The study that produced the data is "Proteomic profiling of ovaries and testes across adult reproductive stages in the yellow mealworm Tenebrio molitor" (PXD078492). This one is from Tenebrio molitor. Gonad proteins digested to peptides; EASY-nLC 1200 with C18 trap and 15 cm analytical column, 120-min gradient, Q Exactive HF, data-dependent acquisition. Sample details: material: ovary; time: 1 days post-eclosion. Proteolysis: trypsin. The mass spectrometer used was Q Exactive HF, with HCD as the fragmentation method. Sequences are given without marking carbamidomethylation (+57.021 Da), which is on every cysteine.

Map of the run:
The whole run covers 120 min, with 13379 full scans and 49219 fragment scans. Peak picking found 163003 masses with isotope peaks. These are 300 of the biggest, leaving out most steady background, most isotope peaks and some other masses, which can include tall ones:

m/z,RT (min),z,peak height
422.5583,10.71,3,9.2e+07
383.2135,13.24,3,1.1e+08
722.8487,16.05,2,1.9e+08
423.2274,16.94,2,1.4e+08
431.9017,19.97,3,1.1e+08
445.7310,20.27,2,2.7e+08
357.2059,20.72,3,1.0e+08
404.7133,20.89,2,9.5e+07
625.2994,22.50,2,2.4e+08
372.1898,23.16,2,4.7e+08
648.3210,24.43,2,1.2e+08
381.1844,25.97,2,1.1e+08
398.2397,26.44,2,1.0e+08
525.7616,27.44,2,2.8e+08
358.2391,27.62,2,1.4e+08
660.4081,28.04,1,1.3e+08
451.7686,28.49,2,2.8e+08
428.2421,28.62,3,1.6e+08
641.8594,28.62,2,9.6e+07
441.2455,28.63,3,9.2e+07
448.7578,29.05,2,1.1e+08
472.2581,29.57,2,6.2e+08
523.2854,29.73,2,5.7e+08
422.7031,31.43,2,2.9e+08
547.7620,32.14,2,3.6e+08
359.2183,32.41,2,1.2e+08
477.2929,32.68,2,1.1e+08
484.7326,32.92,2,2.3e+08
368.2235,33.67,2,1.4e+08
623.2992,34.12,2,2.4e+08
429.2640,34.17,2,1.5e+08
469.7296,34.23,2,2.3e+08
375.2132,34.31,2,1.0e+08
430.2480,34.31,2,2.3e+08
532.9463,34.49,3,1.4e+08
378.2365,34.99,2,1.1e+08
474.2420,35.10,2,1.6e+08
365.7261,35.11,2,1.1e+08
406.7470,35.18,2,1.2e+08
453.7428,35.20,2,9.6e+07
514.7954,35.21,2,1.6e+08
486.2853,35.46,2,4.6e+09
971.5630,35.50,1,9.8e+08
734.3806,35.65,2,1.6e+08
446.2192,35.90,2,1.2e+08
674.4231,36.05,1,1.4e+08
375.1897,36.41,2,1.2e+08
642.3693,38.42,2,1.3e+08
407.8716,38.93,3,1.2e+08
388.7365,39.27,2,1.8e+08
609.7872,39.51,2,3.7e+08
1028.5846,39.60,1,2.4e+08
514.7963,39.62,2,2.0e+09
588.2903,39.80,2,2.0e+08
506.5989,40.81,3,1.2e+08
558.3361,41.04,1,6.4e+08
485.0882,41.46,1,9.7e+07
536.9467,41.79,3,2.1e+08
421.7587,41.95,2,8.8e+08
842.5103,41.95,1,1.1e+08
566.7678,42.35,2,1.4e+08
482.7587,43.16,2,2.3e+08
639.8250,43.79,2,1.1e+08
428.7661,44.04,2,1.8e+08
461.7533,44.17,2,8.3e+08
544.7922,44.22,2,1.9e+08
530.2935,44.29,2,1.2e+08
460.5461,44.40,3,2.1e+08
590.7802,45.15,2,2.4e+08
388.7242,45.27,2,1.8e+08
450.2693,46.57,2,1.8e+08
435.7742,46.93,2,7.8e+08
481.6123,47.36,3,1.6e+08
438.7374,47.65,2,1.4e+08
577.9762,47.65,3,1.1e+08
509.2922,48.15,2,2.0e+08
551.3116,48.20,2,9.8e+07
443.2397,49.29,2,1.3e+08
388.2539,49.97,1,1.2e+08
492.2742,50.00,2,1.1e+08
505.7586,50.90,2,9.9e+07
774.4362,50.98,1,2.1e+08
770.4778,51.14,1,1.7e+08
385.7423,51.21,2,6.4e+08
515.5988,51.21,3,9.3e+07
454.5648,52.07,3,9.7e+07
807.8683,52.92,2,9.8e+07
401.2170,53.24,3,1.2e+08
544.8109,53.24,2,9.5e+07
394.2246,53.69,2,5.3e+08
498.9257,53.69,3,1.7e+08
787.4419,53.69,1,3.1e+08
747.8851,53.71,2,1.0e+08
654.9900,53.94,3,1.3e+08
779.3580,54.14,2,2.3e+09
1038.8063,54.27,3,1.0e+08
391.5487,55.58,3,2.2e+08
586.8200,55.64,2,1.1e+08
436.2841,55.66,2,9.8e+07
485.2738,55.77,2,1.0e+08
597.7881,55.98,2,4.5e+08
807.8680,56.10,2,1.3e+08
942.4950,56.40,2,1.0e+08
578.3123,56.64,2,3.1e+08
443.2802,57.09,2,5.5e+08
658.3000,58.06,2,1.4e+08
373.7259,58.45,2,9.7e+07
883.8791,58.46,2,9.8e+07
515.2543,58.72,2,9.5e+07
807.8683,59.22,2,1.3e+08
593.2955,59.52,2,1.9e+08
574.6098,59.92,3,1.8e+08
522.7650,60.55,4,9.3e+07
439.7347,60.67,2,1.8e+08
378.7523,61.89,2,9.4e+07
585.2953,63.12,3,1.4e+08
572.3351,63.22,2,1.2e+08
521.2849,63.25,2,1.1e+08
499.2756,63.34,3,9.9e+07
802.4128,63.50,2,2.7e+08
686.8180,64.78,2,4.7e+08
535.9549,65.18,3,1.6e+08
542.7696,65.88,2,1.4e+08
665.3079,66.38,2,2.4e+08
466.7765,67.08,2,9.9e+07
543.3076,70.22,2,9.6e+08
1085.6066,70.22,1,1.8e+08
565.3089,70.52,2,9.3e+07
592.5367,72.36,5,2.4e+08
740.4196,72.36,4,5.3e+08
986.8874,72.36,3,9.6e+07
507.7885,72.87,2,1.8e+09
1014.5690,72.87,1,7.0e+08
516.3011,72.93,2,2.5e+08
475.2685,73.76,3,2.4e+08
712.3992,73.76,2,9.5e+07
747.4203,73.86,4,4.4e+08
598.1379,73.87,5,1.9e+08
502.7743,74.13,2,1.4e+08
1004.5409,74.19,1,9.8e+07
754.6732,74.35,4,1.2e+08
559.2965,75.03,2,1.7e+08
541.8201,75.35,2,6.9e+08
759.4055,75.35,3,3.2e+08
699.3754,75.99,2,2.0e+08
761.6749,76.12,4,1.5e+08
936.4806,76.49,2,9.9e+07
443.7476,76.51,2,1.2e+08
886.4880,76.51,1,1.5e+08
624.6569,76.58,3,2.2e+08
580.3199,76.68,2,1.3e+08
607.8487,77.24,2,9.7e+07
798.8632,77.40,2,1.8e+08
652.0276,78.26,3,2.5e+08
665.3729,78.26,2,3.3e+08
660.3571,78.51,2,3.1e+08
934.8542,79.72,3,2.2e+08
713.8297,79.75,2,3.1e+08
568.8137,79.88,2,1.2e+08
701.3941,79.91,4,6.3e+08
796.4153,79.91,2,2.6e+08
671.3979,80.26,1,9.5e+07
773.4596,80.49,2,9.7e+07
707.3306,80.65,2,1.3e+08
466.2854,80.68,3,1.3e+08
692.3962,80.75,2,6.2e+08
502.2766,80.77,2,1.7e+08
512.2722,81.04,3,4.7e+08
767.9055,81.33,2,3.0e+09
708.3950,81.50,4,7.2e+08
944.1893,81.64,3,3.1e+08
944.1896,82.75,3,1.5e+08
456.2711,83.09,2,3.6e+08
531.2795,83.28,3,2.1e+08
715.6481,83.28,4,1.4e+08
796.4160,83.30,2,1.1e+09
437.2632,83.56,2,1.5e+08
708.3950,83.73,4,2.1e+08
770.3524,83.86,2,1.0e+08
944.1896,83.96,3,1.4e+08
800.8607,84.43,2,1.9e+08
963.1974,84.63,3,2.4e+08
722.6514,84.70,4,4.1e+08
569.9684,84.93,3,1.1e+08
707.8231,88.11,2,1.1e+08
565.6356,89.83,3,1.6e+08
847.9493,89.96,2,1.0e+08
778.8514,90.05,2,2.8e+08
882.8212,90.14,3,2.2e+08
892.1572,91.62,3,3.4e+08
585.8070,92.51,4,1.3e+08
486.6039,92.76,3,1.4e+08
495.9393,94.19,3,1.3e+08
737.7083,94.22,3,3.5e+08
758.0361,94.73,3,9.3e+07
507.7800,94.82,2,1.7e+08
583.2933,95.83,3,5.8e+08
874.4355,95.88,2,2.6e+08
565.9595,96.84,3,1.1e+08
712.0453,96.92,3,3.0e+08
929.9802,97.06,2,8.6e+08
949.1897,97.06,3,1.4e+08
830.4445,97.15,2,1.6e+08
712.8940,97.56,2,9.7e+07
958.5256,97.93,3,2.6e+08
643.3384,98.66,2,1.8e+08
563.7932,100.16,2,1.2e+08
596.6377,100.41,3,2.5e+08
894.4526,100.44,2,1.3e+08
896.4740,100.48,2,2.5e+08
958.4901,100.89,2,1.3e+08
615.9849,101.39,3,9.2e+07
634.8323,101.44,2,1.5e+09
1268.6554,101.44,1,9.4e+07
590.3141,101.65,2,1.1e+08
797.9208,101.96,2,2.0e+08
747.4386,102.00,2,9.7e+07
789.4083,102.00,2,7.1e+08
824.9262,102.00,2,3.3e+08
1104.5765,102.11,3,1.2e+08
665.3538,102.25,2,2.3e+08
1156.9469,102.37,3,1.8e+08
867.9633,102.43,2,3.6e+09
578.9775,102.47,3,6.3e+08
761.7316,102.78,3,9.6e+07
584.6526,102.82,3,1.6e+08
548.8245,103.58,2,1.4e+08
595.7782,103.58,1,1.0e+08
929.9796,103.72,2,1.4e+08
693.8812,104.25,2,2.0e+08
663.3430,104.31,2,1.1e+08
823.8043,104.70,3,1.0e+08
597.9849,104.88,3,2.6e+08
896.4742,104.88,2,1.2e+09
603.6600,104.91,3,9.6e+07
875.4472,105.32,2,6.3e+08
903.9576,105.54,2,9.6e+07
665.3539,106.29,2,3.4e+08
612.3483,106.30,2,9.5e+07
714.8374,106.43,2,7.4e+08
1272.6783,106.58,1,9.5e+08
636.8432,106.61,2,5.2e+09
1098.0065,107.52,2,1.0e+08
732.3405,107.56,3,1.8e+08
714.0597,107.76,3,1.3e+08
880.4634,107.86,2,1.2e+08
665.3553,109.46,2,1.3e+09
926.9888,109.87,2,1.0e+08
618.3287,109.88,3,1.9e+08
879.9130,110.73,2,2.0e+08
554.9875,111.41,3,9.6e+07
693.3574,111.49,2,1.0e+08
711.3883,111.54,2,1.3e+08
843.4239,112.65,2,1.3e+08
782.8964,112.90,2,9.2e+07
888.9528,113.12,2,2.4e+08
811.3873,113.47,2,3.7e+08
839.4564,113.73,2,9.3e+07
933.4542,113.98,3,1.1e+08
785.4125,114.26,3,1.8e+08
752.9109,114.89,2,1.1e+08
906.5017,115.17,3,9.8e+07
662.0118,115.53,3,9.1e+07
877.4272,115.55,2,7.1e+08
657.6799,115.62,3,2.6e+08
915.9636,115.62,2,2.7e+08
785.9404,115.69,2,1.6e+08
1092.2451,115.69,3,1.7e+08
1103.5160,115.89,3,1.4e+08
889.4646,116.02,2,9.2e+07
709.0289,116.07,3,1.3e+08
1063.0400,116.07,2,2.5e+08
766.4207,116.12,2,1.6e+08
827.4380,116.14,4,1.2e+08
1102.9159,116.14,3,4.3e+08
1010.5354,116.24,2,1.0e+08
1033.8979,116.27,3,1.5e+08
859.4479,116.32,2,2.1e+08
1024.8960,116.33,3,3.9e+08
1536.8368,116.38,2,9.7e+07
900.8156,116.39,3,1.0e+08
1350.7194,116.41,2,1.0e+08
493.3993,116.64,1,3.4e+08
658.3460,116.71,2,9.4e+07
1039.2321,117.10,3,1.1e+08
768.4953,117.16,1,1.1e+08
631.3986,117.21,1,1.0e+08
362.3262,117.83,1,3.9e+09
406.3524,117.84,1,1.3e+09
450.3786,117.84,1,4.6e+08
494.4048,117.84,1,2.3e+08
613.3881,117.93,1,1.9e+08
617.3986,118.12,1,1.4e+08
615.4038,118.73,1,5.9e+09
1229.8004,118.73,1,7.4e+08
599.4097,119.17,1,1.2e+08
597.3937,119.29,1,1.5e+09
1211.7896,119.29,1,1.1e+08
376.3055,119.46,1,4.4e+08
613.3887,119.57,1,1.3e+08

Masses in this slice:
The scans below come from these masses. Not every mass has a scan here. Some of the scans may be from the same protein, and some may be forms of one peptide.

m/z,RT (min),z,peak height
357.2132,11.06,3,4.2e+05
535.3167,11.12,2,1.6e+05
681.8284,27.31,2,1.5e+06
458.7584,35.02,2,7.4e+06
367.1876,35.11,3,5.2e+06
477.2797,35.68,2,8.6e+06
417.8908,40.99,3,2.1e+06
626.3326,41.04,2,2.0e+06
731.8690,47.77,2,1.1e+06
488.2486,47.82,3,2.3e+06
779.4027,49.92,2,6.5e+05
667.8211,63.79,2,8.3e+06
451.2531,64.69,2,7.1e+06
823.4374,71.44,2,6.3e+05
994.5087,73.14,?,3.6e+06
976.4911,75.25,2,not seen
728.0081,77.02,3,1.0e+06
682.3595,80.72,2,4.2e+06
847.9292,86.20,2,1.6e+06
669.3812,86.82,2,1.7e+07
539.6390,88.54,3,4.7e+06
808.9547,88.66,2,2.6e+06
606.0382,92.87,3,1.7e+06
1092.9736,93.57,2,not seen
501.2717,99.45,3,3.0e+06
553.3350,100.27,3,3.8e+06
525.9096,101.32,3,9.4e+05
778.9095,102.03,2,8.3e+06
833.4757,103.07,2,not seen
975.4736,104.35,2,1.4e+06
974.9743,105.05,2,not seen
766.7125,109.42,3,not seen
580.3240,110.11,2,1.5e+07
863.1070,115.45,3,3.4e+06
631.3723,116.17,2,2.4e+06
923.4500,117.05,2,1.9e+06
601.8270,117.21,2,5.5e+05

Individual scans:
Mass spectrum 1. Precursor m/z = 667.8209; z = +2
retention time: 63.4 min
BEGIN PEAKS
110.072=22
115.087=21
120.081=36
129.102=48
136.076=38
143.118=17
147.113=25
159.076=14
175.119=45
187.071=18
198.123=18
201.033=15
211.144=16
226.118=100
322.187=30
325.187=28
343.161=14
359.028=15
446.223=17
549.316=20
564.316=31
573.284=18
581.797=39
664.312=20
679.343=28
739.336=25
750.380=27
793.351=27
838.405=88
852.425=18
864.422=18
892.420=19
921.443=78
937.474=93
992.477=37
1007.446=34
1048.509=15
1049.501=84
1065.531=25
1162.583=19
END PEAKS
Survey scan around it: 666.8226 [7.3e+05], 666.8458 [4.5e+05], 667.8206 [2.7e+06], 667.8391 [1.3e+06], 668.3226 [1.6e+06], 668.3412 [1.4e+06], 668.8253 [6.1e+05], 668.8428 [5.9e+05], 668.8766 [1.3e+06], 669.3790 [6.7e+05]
Annotation: 120.081 -> Imm-F, 159.076 -> a2, 175.119 -> y1, 187.071 -> b2, 322.187 -> y2, 343.161 -> b4, 564.316 -> y4, 679.343 -> y5, 750.380 -> y6, 864.422 -> y7, 921.443 -> y8, 992.477 -> y9, 1049.501 -> y10
Peptide: ADVGAGNADLEFR 0.99
Source protein: Plectin/eS10 N-terminal domain-containing protein (GEV33_002572, A0A8J6LFX3)

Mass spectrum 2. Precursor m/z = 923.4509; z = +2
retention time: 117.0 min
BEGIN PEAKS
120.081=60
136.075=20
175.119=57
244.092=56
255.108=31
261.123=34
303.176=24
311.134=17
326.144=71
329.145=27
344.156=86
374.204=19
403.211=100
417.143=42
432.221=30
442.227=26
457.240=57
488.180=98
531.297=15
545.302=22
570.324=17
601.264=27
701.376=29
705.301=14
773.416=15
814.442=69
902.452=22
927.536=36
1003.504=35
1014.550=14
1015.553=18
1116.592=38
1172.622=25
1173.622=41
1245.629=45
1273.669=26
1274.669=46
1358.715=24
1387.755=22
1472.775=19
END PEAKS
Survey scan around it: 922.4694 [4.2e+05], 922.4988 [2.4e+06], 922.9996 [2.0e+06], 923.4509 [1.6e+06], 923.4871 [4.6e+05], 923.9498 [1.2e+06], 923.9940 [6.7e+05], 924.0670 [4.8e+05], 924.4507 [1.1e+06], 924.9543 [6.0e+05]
Annotation: 175.119 -> y1, 303.176 -> y2, 417.143 -> b3, 432.221 -> y3, 442.227 -> internal-QAIE, 488.180 -> b4, 545.302 -> y4, 601.264 -> b5, 773.416 -> y6, 902.452 -> y7, 1003.504 -> y8, 1116.592 -> y9, 1245.629 -> y10, 1358.715 -> y11
Peptide: [Acetyl]-MDQAIELTEEVIEQR 0.99
Source protein: Cathepsin propeptide inhibitor domain-containing protein (GEV33_009596, A0A8J6HF15)

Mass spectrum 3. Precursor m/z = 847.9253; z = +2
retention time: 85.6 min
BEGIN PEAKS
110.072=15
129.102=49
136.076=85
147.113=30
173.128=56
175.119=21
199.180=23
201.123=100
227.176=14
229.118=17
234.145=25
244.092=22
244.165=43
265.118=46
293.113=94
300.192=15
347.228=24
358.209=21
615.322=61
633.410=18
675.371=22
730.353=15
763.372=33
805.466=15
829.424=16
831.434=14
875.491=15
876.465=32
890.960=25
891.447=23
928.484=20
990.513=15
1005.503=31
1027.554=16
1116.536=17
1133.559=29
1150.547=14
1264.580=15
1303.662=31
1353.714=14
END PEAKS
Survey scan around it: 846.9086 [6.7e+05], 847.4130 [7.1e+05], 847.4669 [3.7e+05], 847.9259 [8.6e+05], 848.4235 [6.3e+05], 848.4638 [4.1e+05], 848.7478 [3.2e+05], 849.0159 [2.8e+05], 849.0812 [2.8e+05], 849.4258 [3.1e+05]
Annotation: 129.102 -> y1-H2O, 136.076 -> Imm-Y, 147.113 -> y1, 201.123 -> internal-EV-CO, 229.118 -> internal-EV, 244.165 -> y2, 265.118 -> a2, 293.113 -> b2, 358.209 -> y3, 763.372 -> y6, 1005.503 -> y8, 1116.536 -> y9-NH3, 1133.559 -> y9, 1303.662 -> y11
Peptide: YEVGLQEINQYNPK 0.99
Source protein: Protein kinase C and casein kinase substrate in neurons protein 1 (GEV33_003044, A0A8J6HSW9)

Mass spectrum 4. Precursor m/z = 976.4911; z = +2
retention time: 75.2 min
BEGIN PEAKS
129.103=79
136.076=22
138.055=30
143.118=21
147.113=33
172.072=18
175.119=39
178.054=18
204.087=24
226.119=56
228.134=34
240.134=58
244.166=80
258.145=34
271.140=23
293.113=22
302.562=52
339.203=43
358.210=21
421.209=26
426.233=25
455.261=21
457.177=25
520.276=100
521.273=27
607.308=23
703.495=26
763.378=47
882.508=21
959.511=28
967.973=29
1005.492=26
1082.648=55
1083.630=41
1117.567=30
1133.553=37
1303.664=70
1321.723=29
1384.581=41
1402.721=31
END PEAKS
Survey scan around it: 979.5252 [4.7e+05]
Against scan 3, this peptide measures about 257.13 Da heavier. Shared peaks include that scan's y1, y2, y3, y6, y8 and y9.
Annotation: 129.103 -> y1-H2O, 136.076 -> Imm-Y, 147.113 -> y1, 240.134 -> b2-H2O, 244.166 -> y2, 258.145 -> b2, 358.210 -> y3, 421.209 -> b3, 520.276 -> internal-KYEV, 521.273 -> y4, 763.378 -> y6, 967.973 -> prec-NH3^2, 1005.492 -> y8, 1133.553 -> y9, 1303.664 -> b11, 1402.721 -> y12
Peptide: EKYEVGLQEINQYNPK 0.99
Source protein: Protein kinase C and casein kinase substrate in neurons protein 1 (GEV33_003044, A0A8J6HSW9)

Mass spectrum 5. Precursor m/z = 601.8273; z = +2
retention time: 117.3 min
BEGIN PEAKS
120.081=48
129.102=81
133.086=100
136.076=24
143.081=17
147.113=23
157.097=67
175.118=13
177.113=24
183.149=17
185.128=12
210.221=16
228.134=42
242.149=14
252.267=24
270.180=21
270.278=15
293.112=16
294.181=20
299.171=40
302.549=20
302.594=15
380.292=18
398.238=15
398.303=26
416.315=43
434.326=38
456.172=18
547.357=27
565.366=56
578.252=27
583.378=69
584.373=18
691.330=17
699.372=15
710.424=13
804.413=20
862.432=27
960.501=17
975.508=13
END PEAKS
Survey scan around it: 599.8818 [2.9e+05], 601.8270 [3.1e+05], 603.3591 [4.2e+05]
Annotation: 120.081 -> Imm-F, 129.102 -> a1, 136.076 -> Imm-Y, 147.113 -> y1, 157.097 -> b1, 228.134 -> b2, 294.181 -> y2, 699.372 -> y5, 862.432 -> y6, 975.508 -> y7
Peptide: [Carbamyl]-IAIYEYLFK 0.85 / something unlisted 0.15
Source protein: Plectin/eS10 N-terminal domain-containing protein (GEV33_002572, A0A8J6LFX3)

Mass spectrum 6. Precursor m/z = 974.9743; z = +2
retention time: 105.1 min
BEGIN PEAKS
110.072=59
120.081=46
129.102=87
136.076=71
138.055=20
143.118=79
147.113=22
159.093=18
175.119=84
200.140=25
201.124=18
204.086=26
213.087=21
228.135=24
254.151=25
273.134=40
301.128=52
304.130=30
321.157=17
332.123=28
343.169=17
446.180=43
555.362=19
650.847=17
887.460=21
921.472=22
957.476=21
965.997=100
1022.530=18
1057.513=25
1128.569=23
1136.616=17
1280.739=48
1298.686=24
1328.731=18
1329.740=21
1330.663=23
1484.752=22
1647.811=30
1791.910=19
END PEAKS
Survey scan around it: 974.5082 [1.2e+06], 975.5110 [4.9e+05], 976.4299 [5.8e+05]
Annotation: 110.072 -> Imm-H, 136.076 -> Imm-Y, 159.093 -> Imm-W, 175.119 -> y1, 228.135 -> internal-GGI, 273.134 -> a2, 301.128 -> b2, 446.180 -> b3-H2O, 921.472 -> y8, 1022.530 -> y9, 1298.686 -> y11, 1484.752 -> y12, 1647.811 -> y13
Peptide: HYYWYLTNGGIEYLR at M+1 0.90
Source protein: Plectin/eS10 N-terminal domain-containing protein (GEV33_002572, A0A8J6LFX3)

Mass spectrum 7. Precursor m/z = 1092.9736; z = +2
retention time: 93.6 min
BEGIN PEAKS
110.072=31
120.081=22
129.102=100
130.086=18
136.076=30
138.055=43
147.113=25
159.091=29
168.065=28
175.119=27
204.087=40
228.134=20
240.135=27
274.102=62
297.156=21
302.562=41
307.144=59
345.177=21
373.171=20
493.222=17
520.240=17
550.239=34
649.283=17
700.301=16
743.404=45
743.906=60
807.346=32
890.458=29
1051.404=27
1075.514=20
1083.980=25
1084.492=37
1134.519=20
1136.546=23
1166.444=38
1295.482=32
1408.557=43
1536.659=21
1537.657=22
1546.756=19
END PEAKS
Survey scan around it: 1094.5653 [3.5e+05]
Annotation: 120.081 -> Imm-F, 129.102 -> y1-H2O, 130.086 -> y1-NH3, 147.113 -> y1, 159.091 -> Imm-W, 274.102 -> b3, 307.144 -> y2, 345.177 -> a4, 373.171 -> b4, 493.222 -> y3, 520.240 -> b5, 550.239 -> y4, 649.283 -> b6, 807.346 -> y6, 890.458 -> b8, 1051.404 -> y8, 1083.980 -> prec-H2O^2, 1084.492 -> prec-H2O^2 iso1, 1134.519 -> b10, 1166.444 -> y9, 1295.482 -> y10, 1408.557 -> y11, 1536.659 -> y12, 1537.657 -> y12 iso1
Peptide: TGDVFEKLEDEDEQGWCK 0.99
Source protein: Protein kinase C and casein kinase substrate in neurons protein 1 (GEV33_003044, A0A8J6HSW9)

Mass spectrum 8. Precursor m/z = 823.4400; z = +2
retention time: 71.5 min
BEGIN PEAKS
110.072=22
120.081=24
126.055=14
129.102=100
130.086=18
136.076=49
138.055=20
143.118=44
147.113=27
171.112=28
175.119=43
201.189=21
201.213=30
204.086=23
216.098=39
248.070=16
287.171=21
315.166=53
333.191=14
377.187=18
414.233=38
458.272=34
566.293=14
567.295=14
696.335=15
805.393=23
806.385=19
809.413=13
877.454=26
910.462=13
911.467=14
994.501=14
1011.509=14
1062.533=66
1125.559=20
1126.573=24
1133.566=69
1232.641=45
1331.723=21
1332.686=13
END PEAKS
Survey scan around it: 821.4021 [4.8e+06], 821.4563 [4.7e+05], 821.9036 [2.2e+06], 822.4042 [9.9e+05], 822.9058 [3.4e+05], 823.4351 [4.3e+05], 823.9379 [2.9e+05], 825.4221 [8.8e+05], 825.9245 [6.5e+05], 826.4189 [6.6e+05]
Annotation: 120.081 -> Imm-F, 143.118 -> internal-AV-CO, 171.112 -> internal-AV, 175.119 -> y1, 216.098 -> b3, 287.171 -> a4, 315.166 -> b4, 414.233 -> b5, 458.272 -> y4, 567.295 -> y11^2, 809.413 -> b10-NH3, 877.454 -> y8, 1062.533 -> y10, 1133.566 -> y11, 1232.641 -> y12
Peptide: SGAVVVAGQGNFTPSVR 0.98
Source protein: Cell division cycle 5-like protein (GEV33_009748, A0A8J6HE26)

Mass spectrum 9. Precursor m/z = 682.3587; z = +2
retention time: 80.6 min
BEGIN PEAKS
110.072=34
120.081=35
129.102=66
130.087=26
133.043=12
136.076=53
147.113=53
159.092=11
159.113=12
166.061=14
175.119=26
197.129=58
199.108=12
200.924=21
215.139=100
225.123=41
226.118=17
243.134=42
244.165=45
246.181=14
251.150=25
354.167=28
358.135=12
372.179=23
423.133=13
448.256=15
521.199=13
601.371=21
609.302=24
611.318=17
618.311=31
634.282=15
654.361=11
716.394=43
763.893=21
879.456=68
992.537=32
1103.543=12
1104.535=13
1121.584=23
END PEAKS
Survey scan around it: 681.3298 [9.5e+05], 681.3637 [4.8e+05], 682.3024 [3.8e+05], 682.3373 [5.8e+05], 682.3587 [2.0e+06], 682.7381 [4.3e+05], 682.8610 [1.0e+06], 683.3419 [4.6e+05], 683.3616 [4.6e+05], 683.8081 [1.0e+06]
Annotation: 129.102 -> y1-H2O, 130.087 -> y1-NH3, 136.076 -> Imm-Y, 147.113 -> y1, 215.139 -> a2, 225.123 -> b2-H2O, 243.134 -> b2, 246.181 -> y2, 354.167 -> b3-H2O, 358.135 -> internal-DNQ, 372.179 -> b3, 521.199 -> internal-YDNQ, 601.371 -> y5, 716.394 -> y6, 879.456 -> y7, 992.537 -> y8, 1121.584 -> y9
Peptide: ELELYDNQIVK 0.99
Source protein: Dynein axonemal assembly factor 1 homolog (GEV33_002728, A0A8J6HR08)

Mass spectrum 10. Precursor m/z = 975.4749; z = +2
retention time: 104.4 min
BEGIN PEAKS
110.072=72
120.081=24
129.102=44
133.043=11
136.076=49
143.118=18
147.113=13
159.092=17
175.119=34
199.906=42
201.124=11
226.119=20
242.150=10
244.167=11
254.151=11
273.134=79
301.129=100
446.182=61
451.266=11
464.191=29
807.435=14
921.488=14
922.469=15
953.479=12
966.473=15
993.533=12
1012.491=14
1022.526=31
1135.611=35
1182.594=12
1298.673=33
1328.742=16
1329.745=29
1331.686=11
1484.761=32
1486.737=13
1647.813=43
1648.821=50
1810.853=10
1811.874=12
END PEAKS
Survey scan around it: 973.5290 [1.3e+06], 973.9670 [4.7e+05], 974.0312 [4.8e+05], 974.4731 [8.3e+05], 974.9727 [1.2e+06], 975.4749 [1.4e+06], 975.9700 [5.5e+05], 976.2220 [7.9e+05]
Annotation: 110.072 -> Imm-H, 136.076 -> Imm-Y, 159.092 -> Imm-W, 175.119 -> y1, 273.134 -> a2, 301.129 -> b2, 446.182 -> b3-H2O, 451.266 -> y3, 464.191 -> b3, 807.435 -> y7, 1022.526 -> y9, 1135.611 -> y10, 1298.673 -> y11, 1484.761 -> y12, 1647.813 -> y13, 1648.821 -> y13 iso1
Peptide: HYYWYLTNGGIEYLR at M+2 0.99
Source protein: Plectin/eS10 N-terminal domain-containing protein (GEV33_002572, A0A8J6LFX3)

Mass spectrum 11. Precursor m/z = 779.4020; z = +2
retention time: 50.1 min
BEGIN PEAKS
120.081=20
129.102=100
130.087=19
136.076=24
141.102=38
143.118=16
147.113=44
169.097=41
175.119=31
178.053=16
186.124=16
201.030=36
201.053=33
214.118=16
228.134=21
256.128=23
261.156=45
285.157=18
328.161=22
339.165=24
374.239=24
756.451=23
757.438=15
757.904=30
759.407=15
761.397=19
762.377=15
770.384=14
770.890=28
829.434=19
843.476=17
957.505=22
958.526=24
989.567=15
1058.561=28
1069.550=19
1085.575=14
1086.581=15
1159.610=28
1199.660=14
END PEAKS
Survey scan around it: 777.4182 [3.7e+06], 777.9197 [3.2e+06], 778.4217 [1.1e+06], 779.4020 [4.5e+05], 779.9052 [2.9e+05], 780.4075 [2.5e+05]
Annotation: 175.119 -> y1, 186.124 -> a2, 214.118 -> b2, 328.161 -> b3, 759.407 -> y6, 770.890 -> prec-NH3^2, 1058.561 -> y9, 1159.610 -> y10
Peptide: [Carbamyl]-GLNATGNKNELVER 0.30 / something unlisted 0.70
Source protein: Uncharacterized protein (GEV33_007878, A0A8J6HA31), if the peptide is right

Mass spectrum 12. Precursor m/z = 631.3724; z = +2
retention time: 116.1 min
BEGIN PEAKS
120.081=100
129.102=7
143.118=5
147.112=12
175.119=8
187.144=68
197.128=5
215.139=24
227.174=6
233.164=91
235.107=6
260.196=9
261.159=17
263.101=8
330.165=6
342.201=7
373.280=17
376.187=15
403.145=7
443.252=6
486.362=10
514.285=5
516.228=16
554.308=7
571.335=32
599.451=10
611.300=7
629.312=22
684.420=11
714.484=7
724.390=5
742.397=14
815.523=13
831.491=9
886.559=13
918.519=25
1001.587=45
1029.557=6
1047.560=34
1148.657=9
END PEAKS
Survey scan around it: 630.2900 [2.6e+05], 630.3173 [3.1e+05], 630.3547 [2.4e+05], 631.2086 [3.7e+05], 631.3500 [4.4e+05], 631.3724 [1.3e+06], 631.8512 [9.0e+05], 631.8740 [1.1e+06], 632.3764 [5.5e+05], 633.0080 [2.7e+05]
Annotation: 120.081 -> Imm-F, 129.102 -> y1-H2O, 147.112 -> y1, 227.174 -> internal-LL, 233.164 -> a2, 235.107 -> internal-FD-CO, 260.196 -> y2, 261.159 -> b2, 263.101 -> internal-FD, 330.165 -> internal-TDL, 342.201 -> internal-DLL, 373.280 -> y3, 376.187 -> b3, 403.145 -> internal-DATD, 443.252 -> internal-TDLL, 486.362 -> y4, 599.451 -> y5, 815.523 -> y7, 886.559 -> y8, 1001.587 -> y9, 1148.657 -> y10
Peptide: LFDATDLLLLK 0.99
Source protein: Eukaryotic translation initiation factor 3 subunit I (GEV33_007369, A0A8J6LC77)

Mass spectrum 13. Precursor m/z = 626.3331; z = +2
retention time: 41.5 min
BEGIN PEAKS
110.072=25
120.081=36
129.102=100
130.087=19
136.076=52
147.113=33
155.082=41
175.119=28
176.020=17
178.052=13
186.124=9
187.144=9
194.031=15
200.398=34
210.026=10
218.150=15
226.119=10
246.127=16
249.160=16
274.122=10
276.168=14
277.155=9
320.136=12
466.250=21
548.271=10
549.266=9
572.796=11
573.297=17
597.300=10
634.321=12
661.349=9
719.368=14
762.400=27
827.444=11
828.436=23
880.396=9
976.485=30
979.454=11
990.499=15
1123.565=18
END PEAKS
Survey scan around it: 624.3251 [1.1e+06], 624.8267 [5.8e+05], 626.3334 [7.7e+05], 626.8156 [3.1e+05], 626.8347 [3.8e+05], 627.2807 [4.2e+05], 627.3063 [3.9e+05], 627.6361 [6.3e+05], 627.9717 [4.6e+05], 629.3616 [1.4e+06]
Annotation: 120.081 -> Imm-F, 129.102 -> y1-H2O, 130.087 -> y1-NH3, 147.113 -> y1, 218.150 -> y2, 276.168 -> b2, 548.271 -> y5, 573.297 -> b5-H2O, 661.349 -> y6, 762.400 -> y7, 976.485 -> y9, 1123.565 -> y10
Peptide: KFDVTLSNEAK 0.99
Source protein: Uncharacterized protein (GEV33_007878, A0A8J6HA31)

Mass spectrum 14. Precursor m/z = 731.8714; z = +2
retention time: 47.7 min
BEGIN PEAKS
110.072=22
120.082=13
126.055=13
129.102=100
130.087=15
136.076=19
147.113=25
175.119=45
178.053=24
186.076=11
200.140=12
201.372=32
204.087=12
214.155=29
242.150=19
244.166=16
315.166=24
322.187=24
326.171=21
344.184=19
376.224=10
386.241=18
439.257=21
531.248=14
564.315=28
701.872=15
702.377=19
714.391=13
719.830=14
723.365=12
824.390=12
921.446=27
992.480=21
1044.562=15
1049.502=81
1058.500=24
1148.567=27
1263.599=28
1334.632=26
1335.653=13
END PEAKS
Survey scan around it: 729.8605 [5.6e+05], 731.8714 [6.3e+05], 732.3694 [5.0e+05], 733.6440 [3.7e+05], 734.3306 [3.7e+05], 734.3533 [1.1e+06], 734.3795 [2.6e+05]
Compared with scan 1, this peptide measures about 128.10 Da heavier. Shared peaks include scan 1's y1, y2, y4, y8, y9 and y10. Moved by the same mass: scan 1's b2 to 315.166 (b3 here).
Annotation: 120.082 -> Imm-F, 175.119 -> y1, 200.140 -> b2, 315.166 -> b3, 322.187 -> y2, 564.315 -> y4, 921.446 -> y8, 992.480 -> y9, 1049.502 -> y10, 1148.567 -> y11, 1263.599 -> y12, 1334.632 -> y13
Peptide: KADVGAGNADLEFR 0.99
Source protein: Plectin/eS10 N-terminal domain-containing protein (GEV33_002572, A0A8J6LFX3)

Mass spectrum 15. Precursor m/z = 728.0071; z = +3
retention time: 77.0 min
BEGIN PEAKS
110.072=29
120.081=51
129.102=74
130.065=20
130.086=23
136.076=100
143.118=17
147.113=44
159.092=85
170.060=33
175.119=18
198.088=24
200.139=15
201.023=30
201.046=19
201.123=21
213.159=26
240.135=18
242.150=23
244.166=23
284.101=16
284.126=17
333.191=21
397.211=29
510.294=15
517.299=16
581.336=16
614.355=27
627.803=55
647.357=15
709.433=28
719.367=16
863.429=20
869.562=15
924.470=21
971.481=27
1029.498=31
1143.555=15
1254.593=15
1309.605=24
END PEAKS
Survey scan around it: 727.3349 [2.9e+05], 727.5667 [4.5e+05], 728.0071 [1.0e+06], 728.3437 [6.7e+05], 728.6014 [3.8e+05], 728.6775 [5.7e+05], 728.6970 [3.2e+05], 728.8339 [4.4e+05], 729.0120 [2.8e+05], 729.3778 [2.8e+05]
Annotation: 129.102 -> y1-H2O, 130.086 -> y1-NH3, 136.076 -> Imm-Y, 147.113 -> y1, 159.092 -> Imm-W, 284.101 -> b2-NH3, 284.126 -> internal-GPE, 333.191 -> y2, 719.367 -> y13^2, 863.429 -> y8, 1309.605 -> y12
Peptide: WNDSIEKGPEYGTTEAAWK 0.90
Source protein: Protein kinase C and casein kinase substrate in neurons protein 1 (GEV33_003044, A0A8J6HSW9)

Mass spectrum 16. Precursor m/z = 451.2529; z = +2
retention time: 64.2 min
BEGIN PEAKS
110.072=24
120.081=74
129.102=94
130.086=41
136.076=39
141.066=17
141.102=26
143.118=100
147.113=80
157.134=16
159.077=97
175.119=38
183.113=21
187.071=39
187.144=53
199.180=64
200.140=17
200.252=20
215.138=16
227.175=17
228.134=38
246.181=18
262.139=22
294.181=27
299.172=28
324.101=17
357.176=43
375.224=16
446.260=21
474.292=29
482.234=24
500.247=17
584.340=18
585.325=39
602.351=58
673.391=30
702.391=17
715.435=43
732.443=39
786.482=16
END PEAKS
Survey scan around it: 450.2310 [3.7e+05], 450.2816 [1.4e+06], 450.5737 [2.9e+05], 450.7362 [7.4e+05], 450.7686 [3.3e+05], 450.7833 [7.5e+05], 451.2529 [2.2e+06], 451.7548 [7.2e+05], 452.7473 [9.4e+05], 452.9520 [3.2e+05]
Annotation: 129.102 -> y1-H2O, 130.086 -> y1-NH3, 147.113 -> y1, 159.077 -> a2, 187.071 -> b2, 375.224 -> y3, 584.340 -> y5-H2O, 585.325 -> y5-NH3, 602.351 -> y5, 715.435 -> y6
Peptide: DAIINDLK 0.65 / DAIIQVDK 0.25
Source protein: Dynein regulatory complex protein 1 (GEV33_004441, A0A8J6LDE4), if the peptide is right

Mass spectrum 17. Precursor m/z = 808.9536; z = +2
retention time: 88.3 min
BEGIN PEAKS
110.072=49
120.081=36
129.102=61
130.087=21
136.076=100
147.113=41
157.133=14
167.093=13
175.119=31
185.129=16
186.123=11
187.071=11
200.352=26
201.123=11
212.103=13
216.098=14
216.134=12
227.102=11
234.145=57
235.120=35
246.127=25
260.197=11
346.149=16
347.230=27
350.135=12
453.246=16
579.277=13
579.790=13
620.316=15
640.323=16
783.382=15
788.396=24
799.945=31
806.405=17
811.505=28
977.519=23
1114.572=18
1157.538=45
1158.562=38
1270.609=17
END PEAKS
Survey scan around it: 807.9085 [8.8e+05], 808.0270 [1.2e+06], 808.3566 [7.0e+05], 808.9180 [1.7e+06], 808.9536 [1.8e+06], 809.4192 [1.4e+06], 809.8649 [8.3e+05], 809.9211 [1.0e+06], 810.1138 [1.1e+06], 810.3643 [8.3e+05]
Annotation: 110.072 -> Imm-H, 129.102 -> y1-H2O, 130.087 -> y1-NH3, 147.113 -> y1, 235.120 -> b2, 260.197 -> y2, 346.149 -> b3-H2O, 453.246 -> internal-PNLQ, 788.396 -> b7-H2O, 799.945 -> prec-H2O^2, 806.405 -> b7, 811.505 -> y7
Peptide: HPELESIPNLQVIK 0.90
Source protein: Plectin/eS10 N-terminal domain-containing protein (GEV33_002572, A0A8J6LFX3)

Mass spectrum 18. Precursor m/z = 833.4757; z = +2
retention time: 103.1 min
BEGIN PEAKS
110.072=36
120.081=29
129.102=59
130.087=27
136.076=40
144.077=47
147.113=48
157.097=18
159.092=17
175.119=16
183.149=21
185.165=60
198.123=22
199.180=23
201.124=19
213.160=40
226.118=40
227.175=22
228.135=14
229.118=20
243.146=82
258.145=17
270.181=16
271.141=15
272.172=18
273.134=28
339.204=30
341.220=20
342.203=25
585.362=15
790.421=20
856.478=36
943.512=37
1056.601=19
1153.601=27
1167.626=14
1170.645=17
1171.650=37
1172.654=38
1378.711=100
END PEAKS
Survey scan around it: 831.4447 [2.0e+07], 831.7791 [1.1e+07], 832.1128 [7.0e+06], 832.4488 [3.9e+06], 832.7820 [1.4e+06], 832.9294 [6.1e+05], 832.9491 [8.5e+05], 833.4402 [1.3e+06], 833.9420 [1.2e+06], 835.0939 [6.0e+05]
Annotation: 129.102 -> y1-H2O, 130.087 -> y1-NH3, 147.113 -> y1, 585.362 -> y5, 856.478 -> y8, 943.512 -> y9, 1056.601 -> y10, 1167.626 -> y11-NH3
Peptide: LASPIQLSPSSPIDLK 0.90
Source protein: Uncharacterized protein (GEV33_005410, A0A8J6HLP4)

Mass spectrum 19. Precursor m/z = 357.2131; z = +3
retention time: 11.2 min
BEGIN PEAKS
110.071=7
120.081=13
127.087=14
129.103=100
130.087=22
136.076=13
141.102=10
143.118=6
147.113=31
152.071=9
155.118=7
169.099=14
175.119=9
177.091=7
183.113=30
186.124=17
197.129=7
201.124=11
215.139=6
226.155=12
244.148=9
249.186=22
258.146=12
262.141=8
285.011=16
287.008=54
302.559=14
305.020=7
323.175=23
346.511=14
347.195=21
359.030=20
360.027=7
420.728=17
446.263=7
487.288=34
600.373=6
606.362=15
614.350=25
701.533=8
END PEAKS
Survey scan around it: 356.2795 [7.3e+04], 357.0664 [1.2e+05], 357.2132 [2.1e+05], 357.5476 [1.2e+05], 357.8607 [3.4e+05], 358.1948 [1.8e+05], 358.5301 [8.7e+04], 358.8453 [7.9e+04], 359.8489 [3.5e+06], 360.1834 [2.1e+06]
Annotation: 129.103 -> y1-H2O, 130.087 -> y1-NH3, 147.113 -> y1, 201.124 -> a2, 258.146 -> y2-H2O, 347.195 -> y3, 446.263 -> y4, 606.362 -> b6-H2O, 614.350 -> y6
Peptide: EVVKPAVAEK 0.90
Source protein: Protein kinase C and casein kinase substrate in neurons protein 1 (GEV33_003044, A0A8J6HSW9)

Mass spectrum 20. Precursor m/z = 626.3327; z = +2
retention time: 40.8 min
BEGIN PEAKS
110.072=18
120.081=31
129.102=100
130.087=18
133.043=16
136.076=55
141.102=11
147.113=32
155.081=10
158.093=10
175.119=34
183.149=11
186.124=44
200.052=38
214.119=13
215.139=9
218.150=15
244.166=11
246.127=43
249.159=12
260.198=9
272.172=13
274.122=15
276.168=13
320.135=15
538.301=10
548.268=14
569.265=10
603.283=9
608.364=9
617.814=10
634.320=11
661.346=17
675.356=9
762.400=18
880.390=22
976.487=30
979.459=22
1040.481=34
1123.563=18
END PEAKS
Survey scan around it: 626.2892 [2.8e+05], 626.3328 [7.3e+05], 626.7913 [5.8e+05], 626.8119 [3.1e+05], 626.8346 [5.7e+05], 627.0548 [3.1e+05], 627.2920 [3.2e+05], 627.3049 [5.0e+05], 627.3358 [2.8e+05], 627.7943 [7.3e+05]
Same precursor as scan 13. The peaks in common include that scan's b2, y1, y2, y5, y6, y7, y9 and y10.
Annotation: 120.081 -> Imm-F, 129.102 -> y1-H2O, 130.087 -> y1-NH3, 147.113 -> y1, 218.150 -> y2, 276.168 -> b2, 548.268 -> y5, 617.814 -> prec-NH3^2, 661.346 -> y6, 762.400 -> y7, 976.487 -> y9, 1123.563 -> y10
Peptide: KFDVTLSNEAK 0.99
Source protein: Uncharacterized protein (GEV33_007878, A0A8J6HA31)

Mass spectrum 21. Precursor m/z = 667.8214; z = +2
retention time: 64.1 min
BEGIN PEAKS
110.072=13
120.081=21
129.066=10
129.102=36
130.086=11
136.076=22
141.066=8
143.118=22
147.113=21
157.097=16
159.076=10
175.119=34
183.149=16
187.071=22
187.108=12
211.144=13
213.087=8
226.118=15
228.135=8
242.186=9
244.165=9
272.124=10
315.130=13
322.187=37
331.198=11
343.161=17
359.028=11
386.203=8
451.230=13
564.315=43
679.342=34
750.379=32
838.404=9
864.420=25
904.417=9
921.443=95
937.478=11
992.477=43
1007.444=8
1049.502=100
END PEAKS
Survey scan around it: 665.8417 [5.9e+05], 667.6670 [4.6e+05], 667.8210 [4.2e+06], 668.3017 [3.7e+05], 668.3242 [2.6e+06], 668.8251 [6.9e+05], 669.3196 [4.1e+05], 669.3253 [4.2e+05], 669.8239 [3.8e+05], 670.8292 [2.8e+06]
The same precursor as scan 1. Recurring here: scan 1's y2, y4, y5, y6, y7, y8, y9 and y10.
Annotation: 120.081 -> Imm-F, 129.066 -> internal-GA, 129.102 -> internal-VG-CO, 157.097 -> internal-VG, 159.076 -> a2, 175.119 -> y1, 187.071 -> b2, 228.135 -> internal-VGA, 272.124 -> internal-DVG, 322.187 -> y2, 343.161 -> b4, 451.230 -> y3, 564.315 -> y4, 679.342 -> y5, 750.379 -> y6, 864.420 -> y7, 904.417 -> y8-NH3, 921.443 -> y8, 992.477 -> y9, 1049.502 -> y10
Peptide: ADVGAGNADLEFR 0.99
Source protein: Plectin/eS10 N-terminal domain-containing protein (GEV33_002572, A0A8J6LFX3)

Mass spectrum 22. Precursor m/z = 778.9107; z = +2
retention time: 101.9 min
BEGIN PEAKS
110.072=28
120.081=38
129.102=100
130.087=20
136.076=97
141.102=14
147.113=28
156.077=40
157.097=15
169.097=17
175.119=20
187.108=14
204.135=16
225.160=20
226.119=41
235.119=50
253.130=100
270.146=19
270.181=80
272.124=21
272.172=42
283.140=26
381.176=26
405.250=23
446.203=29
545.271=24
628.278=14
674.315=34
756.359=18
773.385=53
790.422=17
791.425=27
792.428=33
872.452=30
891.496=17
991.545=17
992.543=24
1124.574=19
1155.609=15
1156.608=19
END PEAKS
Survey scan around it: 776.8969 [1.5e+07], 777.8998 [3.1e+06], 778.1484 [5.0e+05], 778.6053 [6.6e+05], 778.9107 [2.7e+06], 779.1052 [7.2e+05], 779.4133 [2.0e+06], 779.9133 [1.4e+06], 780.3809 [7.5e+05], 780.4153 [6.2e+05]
Annotation: 110.072 -> Imm-H, 129.102 -> a2, 136.076 -> Imm-Y, 156.077 -> y1, 157.097 -> b2, 235.119 -> y2-H2O, 253.130 -> y2, 270.181 -> b3, 283.140 -> internal-PAN, 446.203 -> internal-YPAN, 545.271 -> internal-PANYV, 674.315 -> internal-PANYVE, 1124.574 -> y10
Peptide: VGLYPANYVEVVPH 0.90
Source protein: Protein kinase C and casein kinase substrate in neurons protein 1 (GEV33_003044, A0A8J6HSW9)

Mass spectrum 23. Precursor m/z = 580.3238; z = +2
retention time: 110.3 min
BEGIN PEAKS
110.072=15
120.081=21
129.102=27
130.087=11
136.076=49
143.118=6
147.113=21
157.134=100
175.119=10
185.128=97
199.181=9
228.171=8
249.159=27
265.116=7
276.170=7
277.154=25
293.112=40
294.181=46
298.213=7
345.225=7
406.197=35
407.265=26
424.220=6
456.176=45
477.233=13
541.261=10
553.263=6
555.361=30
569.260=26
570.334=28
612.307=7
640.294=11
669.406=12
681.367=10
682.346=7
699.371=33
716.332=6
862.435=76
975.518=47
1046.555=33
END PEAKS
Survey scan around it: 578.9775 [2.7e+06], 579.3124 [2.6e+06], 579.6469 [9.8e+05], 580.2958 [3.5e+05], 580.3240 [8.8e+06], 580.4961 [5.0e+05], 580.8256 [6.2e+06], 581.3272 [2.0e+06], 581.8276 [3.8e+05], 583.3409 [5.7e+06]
Relative to scan 5, this peptide measures about 43.01 Da lighter. Recurring here: that scan's y1, y2, y5, y6 and y7. Moved by the same mass: that scan's b2 to 185.128.
Annotation: 120.081 -> Imm-F, 129.102 -> y1-H2O, 130.087 -> y1-NH3, 136.076 -> Imm-Y, 147.113 -> y1, 157.134 -> a2, 185.128 -> b2, 265.116 -> internal-YE-CO, 276.170 -> y2-H2O, 277.154 -> y2-NH3, 293.112 -> internal-YE, 294.181 -> y2, 298.213 -> b3, 406.197 -> internal-IYE, 407.265 -> y3, 424.220 -> internal-YLF, 456.176 -> internal-YEY, 477.233 -> internal-AIYE, 553.263 -> internal-EYLF, 569.260 -> internal-IYEY, 570.334 -> y4, 681.367 -> y5-H2O, 682.346 -> y5-NH3, 699.371 -> y5, 862.435 -> y6, 975.518 -> y7, 1046.555 -> y8
Peptide: IAIYEYLFK 0.99
Source protein: Plectin/eS10 N-terminal domain-containing protein (GEV33_002572, A0A8J6LFX3)

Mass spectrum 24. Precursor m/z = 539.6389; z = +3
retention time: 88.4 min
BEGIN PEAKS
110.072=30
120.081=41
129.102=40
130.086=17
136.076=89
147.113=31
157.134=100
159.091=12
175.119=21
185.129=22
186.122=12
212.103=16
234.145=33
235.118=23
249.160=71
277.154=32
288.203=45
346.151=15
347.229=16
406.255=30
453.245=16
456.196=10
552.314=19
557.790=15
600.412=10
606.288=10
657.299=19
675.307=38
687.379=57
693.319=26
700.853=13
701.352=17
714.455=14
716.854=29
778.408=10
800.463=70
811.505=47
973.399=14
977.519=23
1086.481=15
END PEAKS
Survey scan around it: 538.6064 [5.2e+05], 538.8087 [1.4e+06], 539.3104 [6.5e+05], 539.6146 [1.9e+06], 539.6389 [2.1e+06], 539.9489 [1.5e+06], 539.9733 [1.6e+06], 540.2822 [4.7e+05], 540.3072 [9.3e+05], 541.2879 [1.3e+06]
Same neutral mass as scan 17, at another charge and at about the same time. Recurring here: that scan's b2, y1 and y7.
Annotation: 110.072 -> Imm-H, 129.102 -> y1-H2O, 130.086 -> y1-NH3, 147.113 -> y1, 235.118 -> b2, 346.151 -> b3-H2O, 406.255 -> y7^2, 453.245 -> internal-PNLQ, 552.314 -> internal-PNLQV, 600.412 -> y5, 606.288 -> b5, 675.307 -> b6-H2O, 693.319 -> b6, 714.455 -> y6, 811.505 -> y7
Peptide: HPELESIPNLQVIK 0.99
Source protein: Plectin/eS10 N-terminal domain-containing protein (GEV33_002572, A0A8J6LFX3)

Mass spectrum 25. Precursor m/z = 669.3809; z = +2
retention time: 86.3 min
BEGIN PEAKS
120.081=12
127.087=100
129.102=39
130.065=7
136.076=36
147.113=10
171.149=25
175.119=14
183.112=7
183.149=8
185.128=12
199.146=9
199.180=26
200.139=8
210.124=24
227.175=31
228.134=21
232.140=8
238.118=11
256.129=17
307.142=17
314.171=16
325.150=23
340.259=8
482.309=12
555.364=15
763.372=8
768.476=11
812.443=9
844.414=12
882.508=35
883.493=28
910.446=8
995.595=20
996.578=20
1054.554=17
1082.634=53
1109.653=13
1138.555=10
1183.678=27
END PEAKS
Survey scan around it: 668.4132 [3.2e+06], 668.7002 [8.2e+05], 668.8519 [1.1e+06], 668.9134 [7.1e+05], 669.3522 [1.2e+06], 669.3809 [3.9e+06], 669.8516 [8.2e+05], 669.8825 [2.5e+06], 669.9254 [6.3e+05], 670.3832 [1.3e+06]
Annotation: 175.119 -> y1, 185.128 -> b2, 844.414 -> y8, 1054.554 -> y10
Peptide: ALVPIDEAGLSPR 0.50 / something unlisted 0.50
Source protein: Uncharacterized protein (GEV33_005410, A0A8J6HLP4), if the peptide is right

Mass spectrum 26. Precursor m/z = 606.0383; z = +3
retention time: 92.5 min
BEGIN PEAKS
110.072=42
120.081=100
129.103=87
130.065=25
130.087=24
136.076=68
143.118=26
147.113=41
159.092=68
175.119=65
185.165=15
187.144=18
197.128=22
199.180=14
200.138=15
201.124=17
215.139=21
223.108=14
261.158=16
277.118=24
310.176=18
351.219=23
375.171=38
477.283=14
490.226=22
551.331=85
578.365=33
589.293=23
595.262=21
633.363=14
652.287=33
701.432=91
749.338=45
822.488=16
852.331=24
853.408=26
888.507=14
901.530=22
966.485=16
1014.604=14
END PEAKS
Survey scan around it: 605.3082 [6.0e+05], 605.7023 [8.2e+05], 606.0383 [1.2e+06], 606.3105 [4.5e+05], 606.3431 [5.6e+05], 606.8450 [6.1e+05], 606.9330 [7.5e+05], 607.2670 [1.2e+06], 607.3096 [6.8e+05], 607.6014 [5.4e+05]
Annotation: 110.072 -> Imm-H, 175.119 -> y1, 187.144 -> a2, 197.128 -> b2-H2O, 200.138 -> y3-NH3^2, 215.139 -> b2, 351.219 -> y6^2, 578.365 -> b5, 633.363 -> internal-PPEIVP, 701.432 -> y6, 1014.604 -> b9
Peptide: TILHLPPEIVPSTLKR at M+2 0.85 / something unlisted 0.15
Source protein: Plectin/eS10 N-terminal domain-containing protein (GEV33_002572, A0A8J6LFX3)

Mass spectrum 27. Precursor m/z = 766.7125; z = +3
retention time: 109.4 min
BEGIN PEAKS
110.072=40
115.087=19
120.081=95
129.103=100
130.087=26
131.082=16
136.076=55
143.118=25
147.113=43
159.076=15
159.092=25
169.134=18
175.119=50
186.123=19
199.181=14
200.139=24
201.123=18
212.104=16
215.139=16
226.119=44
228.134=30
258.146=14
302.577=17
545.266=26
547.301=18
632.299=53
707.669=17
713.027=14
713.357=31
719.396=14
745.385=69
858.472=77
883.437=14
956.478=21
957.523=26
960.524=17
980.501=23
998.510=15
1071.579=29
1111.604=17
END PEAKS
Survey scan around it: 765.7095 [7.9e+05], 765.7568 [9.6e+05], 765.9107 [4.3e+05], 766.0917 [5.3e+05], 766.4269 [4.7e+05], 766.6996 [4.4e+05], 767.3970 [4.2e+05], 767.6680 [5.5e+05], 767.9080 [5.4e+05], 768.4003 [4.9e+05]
Annotation: 120.081 -> Imm-F, 129.103 -> y1-H2O, 130.087 -> y1-NH3, 131.082 -> a2, 136.076 -> Imm-Y, 147.113 -> y1, 159.076 -> b2, 228.134 -> a3, 258.146 -> y2-H2O, 883.437 -> y14-NH3^2, 956.478 -> y15^2
Peptide: SAPQEQVDEIVERYDFLEK at M+3 0.60 / something unlisted 0.40
Source protein: Glutathione transferase (GEV33_013732, A0A8J6H6L4), if the peptide is right

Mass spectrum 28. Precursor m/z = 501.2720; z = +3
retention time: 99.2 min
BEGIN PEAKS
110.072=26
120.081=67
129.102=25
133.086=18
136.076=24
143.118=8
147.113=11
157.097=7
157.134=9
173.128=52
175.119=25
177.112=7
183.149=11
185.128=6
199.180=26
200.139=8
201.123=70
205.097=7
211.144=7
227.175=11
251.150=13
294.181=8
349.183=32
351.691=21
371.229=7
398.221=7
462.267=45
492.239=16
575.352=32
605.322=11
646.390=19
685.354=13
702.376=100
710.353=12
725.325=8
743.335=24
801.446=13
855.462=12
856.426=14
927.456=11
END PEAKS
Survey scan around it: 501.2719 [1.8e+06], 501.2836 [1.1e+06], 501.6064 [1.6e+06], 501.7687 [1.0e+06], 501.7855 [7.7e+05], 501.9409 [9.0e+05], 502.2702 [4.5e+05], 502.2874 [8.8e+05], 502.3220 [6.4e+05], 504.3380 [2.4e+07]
Annotation: 110.072 -> Imm-H, 120.081 -> Imm-F, 175.119 -> y1, 251.150 -> b2, 349.183 -> y3, 398.221 -> b3, 462.267 -> y4, 575.352 -> y5, 646.390 -> y6, 725.325 -> b6-H2O, 743.335 -> b6, 856.426 -> b7, 927.456 -> b8
Peptide: LHFDTELALLSSR 0.99
Source protein: Glutathione transferase (GEV33_013732, A0A8J6H6L4)

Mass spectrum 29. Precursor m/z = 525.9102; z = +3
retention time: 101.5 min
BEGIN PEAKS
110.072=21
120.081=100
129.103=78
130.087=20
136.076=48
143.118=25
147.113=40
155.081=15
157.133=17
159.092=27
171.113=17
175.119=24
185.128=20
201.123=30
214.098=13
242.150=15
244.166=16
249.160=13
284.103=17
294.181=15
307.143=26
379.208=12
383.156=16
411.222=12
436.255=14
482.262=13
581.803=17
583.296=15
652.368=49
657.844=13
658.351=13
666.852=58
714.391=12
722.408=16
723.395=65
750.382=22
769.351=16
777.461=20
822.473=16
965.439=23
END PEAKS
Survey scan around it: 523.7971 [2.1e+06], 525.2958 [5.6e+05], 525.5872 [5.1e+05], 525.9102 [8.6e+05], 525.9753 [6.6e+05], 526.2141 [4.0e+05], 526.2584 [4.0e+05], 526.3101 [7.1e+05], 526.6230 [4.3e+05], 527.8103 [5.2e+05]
Annotation: none
Peptide: unknown

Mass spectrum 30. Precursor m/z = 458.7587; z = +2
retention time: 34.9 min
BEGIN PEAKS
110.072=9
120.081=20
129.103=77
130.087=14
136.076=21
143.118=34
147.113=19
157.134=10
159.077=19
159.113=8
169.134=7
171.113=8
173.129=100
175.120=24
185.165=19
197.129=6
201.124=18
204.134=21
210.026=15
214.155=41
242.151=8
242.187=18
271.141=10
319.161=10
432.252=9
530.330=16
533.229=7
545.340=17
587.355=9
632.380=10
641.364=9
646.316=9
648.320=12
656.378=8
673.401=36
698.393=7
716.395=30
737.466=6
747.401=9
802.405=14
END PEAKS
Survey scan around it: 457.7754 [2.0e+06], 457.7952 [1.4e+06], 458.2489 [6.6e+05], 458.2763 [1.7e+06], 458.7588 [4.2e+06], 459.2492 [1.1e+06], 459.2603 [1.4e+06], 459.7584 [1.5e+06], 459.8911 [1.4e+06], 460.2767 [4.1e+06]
Annotation: 129.103 -> y1-H2O, 130.087 -> y1-NH3, 147.113 -> y1, 204.134 -> y2, 319.161 -> y3
Peptide: QKDIIDGK 0.80 / EIEIREK 0.05 / KLNEDIGK 0.05

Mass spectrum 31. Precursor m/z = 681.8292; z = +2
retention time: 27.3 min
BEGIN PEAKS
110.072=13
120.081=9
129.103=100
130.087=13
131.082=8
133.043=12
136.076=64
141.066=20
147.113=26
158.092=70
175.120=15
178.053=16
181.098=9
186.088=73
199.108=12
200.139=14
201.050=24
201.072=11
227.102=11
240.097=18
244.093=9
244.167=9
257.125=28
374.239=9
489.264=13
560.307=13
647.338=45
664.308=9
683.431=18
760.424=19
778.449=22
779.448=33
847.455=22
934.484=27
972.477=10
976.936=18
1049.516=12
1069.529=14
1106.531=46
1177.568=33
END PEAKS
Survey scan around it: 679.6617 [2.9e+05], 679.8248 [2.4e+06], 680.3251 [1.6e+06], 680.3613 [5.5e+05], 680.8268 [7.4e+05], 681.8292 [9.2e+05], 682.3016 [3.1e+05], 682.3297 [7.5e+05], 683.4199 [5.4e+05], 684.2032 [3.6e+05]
Annotation: 129.103 -> y1-H2O, 130.087 -> y1-NH3, 147.113 -> y1, 158.092 -> a2, 186.088 -> b2, 240.097 -> b3-NH3, 244.093 -> internal-DQ, 257.125 -> b3, 374.239 -> y3, 489.264 -> y4, 560.307 -> y5, 647.338 -> y6, 760.424 -> y7, 847.455 -> y8, 934.484 -> y9, 1049.516 -> y10, 1106.531 -> y11, 1177.568 -> y12
Peptide: NAAGDSSISADQVK 0.99
Source protein: Protein kinase C and casein kinase substrate in neurons protein 1 (GEV33_003044, A0A8J6HSW9)

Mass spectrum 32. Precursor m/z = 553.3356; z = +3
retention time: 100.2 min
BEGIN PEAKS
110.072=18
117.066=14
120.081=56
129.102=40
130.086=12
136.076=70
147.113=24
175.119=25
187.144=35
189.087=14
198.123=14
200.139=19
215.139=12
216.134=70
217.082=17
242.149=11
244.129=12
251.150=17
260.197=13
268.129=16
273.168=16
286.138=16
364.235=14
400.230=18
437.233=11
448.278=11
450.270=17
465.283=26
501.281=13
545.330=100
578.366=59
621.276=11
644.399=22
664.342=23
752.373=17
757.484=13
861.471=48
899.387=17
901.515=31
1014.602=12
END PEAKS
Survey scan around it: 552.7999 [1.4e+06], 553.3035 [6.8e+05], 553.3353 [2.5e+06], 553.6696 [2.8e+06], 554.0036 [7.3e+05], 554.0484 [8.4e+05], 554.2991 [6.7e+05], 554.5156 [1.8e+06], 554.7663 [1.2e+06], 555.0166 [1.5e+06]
Annotation: 110.072 -> Imm-H, 129.102 -> y1-H2O, 130.086 -> y1-NH3, 147.113 -> y1, 187.144 -> a2, 189.087 -> internal-ST, 215.139 -> b2, 251.150 -> internal-LH, 260.197 -> y2, 268.129 -> internal-PST-H2O, 273.168 -> y5^2, 286.138 -> internal-PST, 364.235 -> internal-ILH, 448.278 -> y4, 465.283 -> b4, 545.330 -> y5, 578.366 -> b5, 644.399 -> y6, 757.484 -> y7, 901.515 -> b8, 1014.602 -> b9
Peptide: TILHLPPEIVPSTLK 0.99
Source protein: Plectin/eS10 N-terminal domain-containing protein (GEV33_002572, A0A8J6LFX3)

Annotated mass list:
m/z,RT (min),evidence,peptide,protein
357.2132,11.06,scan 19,EVVKPAVAEK,Protein kinase C and casein kinase substrate in neurons protein 1 (A0A8J6HSW9)
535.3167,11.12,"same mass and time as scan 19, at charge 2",EVVKPAVAEK,Protein kinase C and casein kinase substrate in neurons protein 1 (A0A8J6HSW9)
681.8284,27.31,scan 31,NAAGDSSISADQVK,Protein kinase C and casein kinase substrate in neurons protein 1 (A0A8J6HSW9)
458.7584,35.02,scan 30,QKDIIDGK (uncertain),-
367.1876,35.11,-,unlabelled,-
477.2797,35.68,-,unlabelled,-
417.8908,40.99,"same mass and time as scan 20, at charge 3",KFDVTLSNEAK,Uncharacterized protein (A0A8J6HA31)
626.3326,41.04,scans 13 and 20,KFDVTLSNEAK,Uncharacterized protein (A0A8J6HA31)
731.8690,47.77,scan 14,KADVGAGNADLEFR,Plectin/eS10 N-terminal domain-containing protein (A0A8J6LFX3)
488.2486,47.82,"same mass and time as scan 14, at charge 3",KADVGAGNADLEFR,Plectin/eS10 N-terminal domain-containing protein (A0A8J6LFX3)
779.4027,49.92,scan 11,[Carbamyl]-GLNATGNKNELVER (only a guess),"Uncharacterized protein (A0A8J6HA31), if the peptide is right"
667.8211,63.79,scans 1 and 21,ADVGAGNADLEFR,Plectin/eS10 N-terminal domain-containing protein (A0A8J6LFX3)
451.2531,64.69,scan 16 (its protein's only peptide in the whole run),DAIINDLK (uncertain),"Dynein regulatory complex protein 1 (A0A8J6LDE4), if the peptide is right (rests on one peptide)"
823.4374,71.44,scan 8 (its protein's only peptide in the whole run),SGAVVVAGQGNFTPSVR,Cell division cycle 5-like protein (A0A8J6HE26) (rests on one peptide)
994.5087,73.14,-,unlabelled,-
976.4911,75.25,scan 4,EKYEVGLQEINQYNPK,Protein kinase C and casein kinase substrate in neurons protein 1 (A0A8J6HSW9)
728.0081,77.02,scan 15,WNDSIEKGPEYGTTEAAWK,Protein kinase C and casein kinase substrate in neurons protein 1 (A0A8J6HSW9)
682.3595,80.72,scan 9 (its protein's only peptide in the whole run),ELELYDNQIVK,Dynein axonemal assembly factor 1 homolog (A0A8J6HR08) (rests on one peptide)
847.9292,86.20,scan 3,YEVGLQEINQYNPK,Protein kinase C and casein kinase substrate in neurons protein 1 (A0A8J6HSW9)
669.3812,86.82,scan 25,ALVPIDEAGLSPR (uncertain),"Uncharacterized protein (A0A8J6HLP4), if the peptide is right"
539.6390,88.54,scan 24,HPELESIPNLQVIK,Plectin/eS10 N-terminal domain-containing protein (A0A8J6LFX3)
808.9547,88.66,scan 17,HPELESIPNLQVIK,Plectin/eS10 N-terminal domain-containing protein (A0A8J6LFX3)
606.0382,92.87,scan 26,TILHLPPEIVPSTLKR at M+2,Plectin/eS10 N-terminal domain-containing protein (A0A8J6LFX3)
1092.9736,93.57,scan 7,TGDVFEKLEDEDEQGWCK,Protein kinase C and casein kinase substrate in neurons protein 1 (A0A8J6HSW9)
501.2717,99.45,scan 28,LHFDTELALLSSR,Glutathione transferase (A0A8J6H6L4)
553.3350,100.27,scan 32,TILHLPPEIVPSTLK,Plectin/eS10 N-terminal domain-containing protein (A0A8J6LFX3)
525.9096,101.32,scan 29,unlabelled,-
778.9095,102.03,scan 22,VGLYPANYVEVVPH,Protein kinase C and casein kinase substrate in neurons protein 1 (A0A8J6HSW9)
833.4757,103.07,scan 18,LASPIQLSPSSPIDLK,Uncharacterized protein (A0A8J6HLP4)
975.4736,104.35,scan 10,HYYWYLTNGGIEYLR at M+2,Plectin/eS10 N-terminal domain-containing protein (A0A8J6LFX3)
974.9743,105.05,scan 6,HYYWYLTNGGIEYLR at M+1,Plectin/eS10 N-terminal domain-containing protein (A0A8J6LFX3)
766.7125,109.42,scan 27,SAPQEQVDEIVERYDFLEK at M+3 (uncertain),"Glutathione transferase (A0A8J6H6L4), if the peptide is right"
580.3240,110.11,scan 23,IAIYEYLFK,Plectin/eS10 N-terminal domain-containing protein (A0A8J6LFX3)
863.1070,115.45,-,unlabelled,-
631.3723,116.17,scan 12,LFDATDLLLLK,Eukaryotic translation initiation factor 3 subunit I (A0A8J6LC77)
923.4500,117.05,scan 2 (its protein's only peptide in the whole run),[Acetyl]-MDQAIELTEEVIEQR,Cathepsin propeptide inhibitor domain-containing protein (A0A8J6HF15) (rests on one peptide)
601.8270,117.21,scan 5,[Carbamyl]-IAIYEYLFK,Plectin/eS10 N-terminal domain-containing protein (A0A8J6LFX3)

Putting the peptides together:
- Scans 1, 5, 6, 10, 14, 17, 21, 23, 24, 26 and 32: 7 peptides of Plectin/eS10 N-terminal domain-containing protein (GEV33_002572, A0A8J6LFX3). These scans cover residues 9-17, 32-45, 64-94 and 135-148 of its 159 residues.
- Scans 3, 4, 7, 15, 19, 22 and 31: 7 peptides of Protein kinase C and casein kinase substrate in neurons protein 1 (GEV33_003044, A0A8J6HSW9). These scans cover residues 65-83, 173-186, 204-219, 365-374, 437-454 and 461-474 of its 474 residues.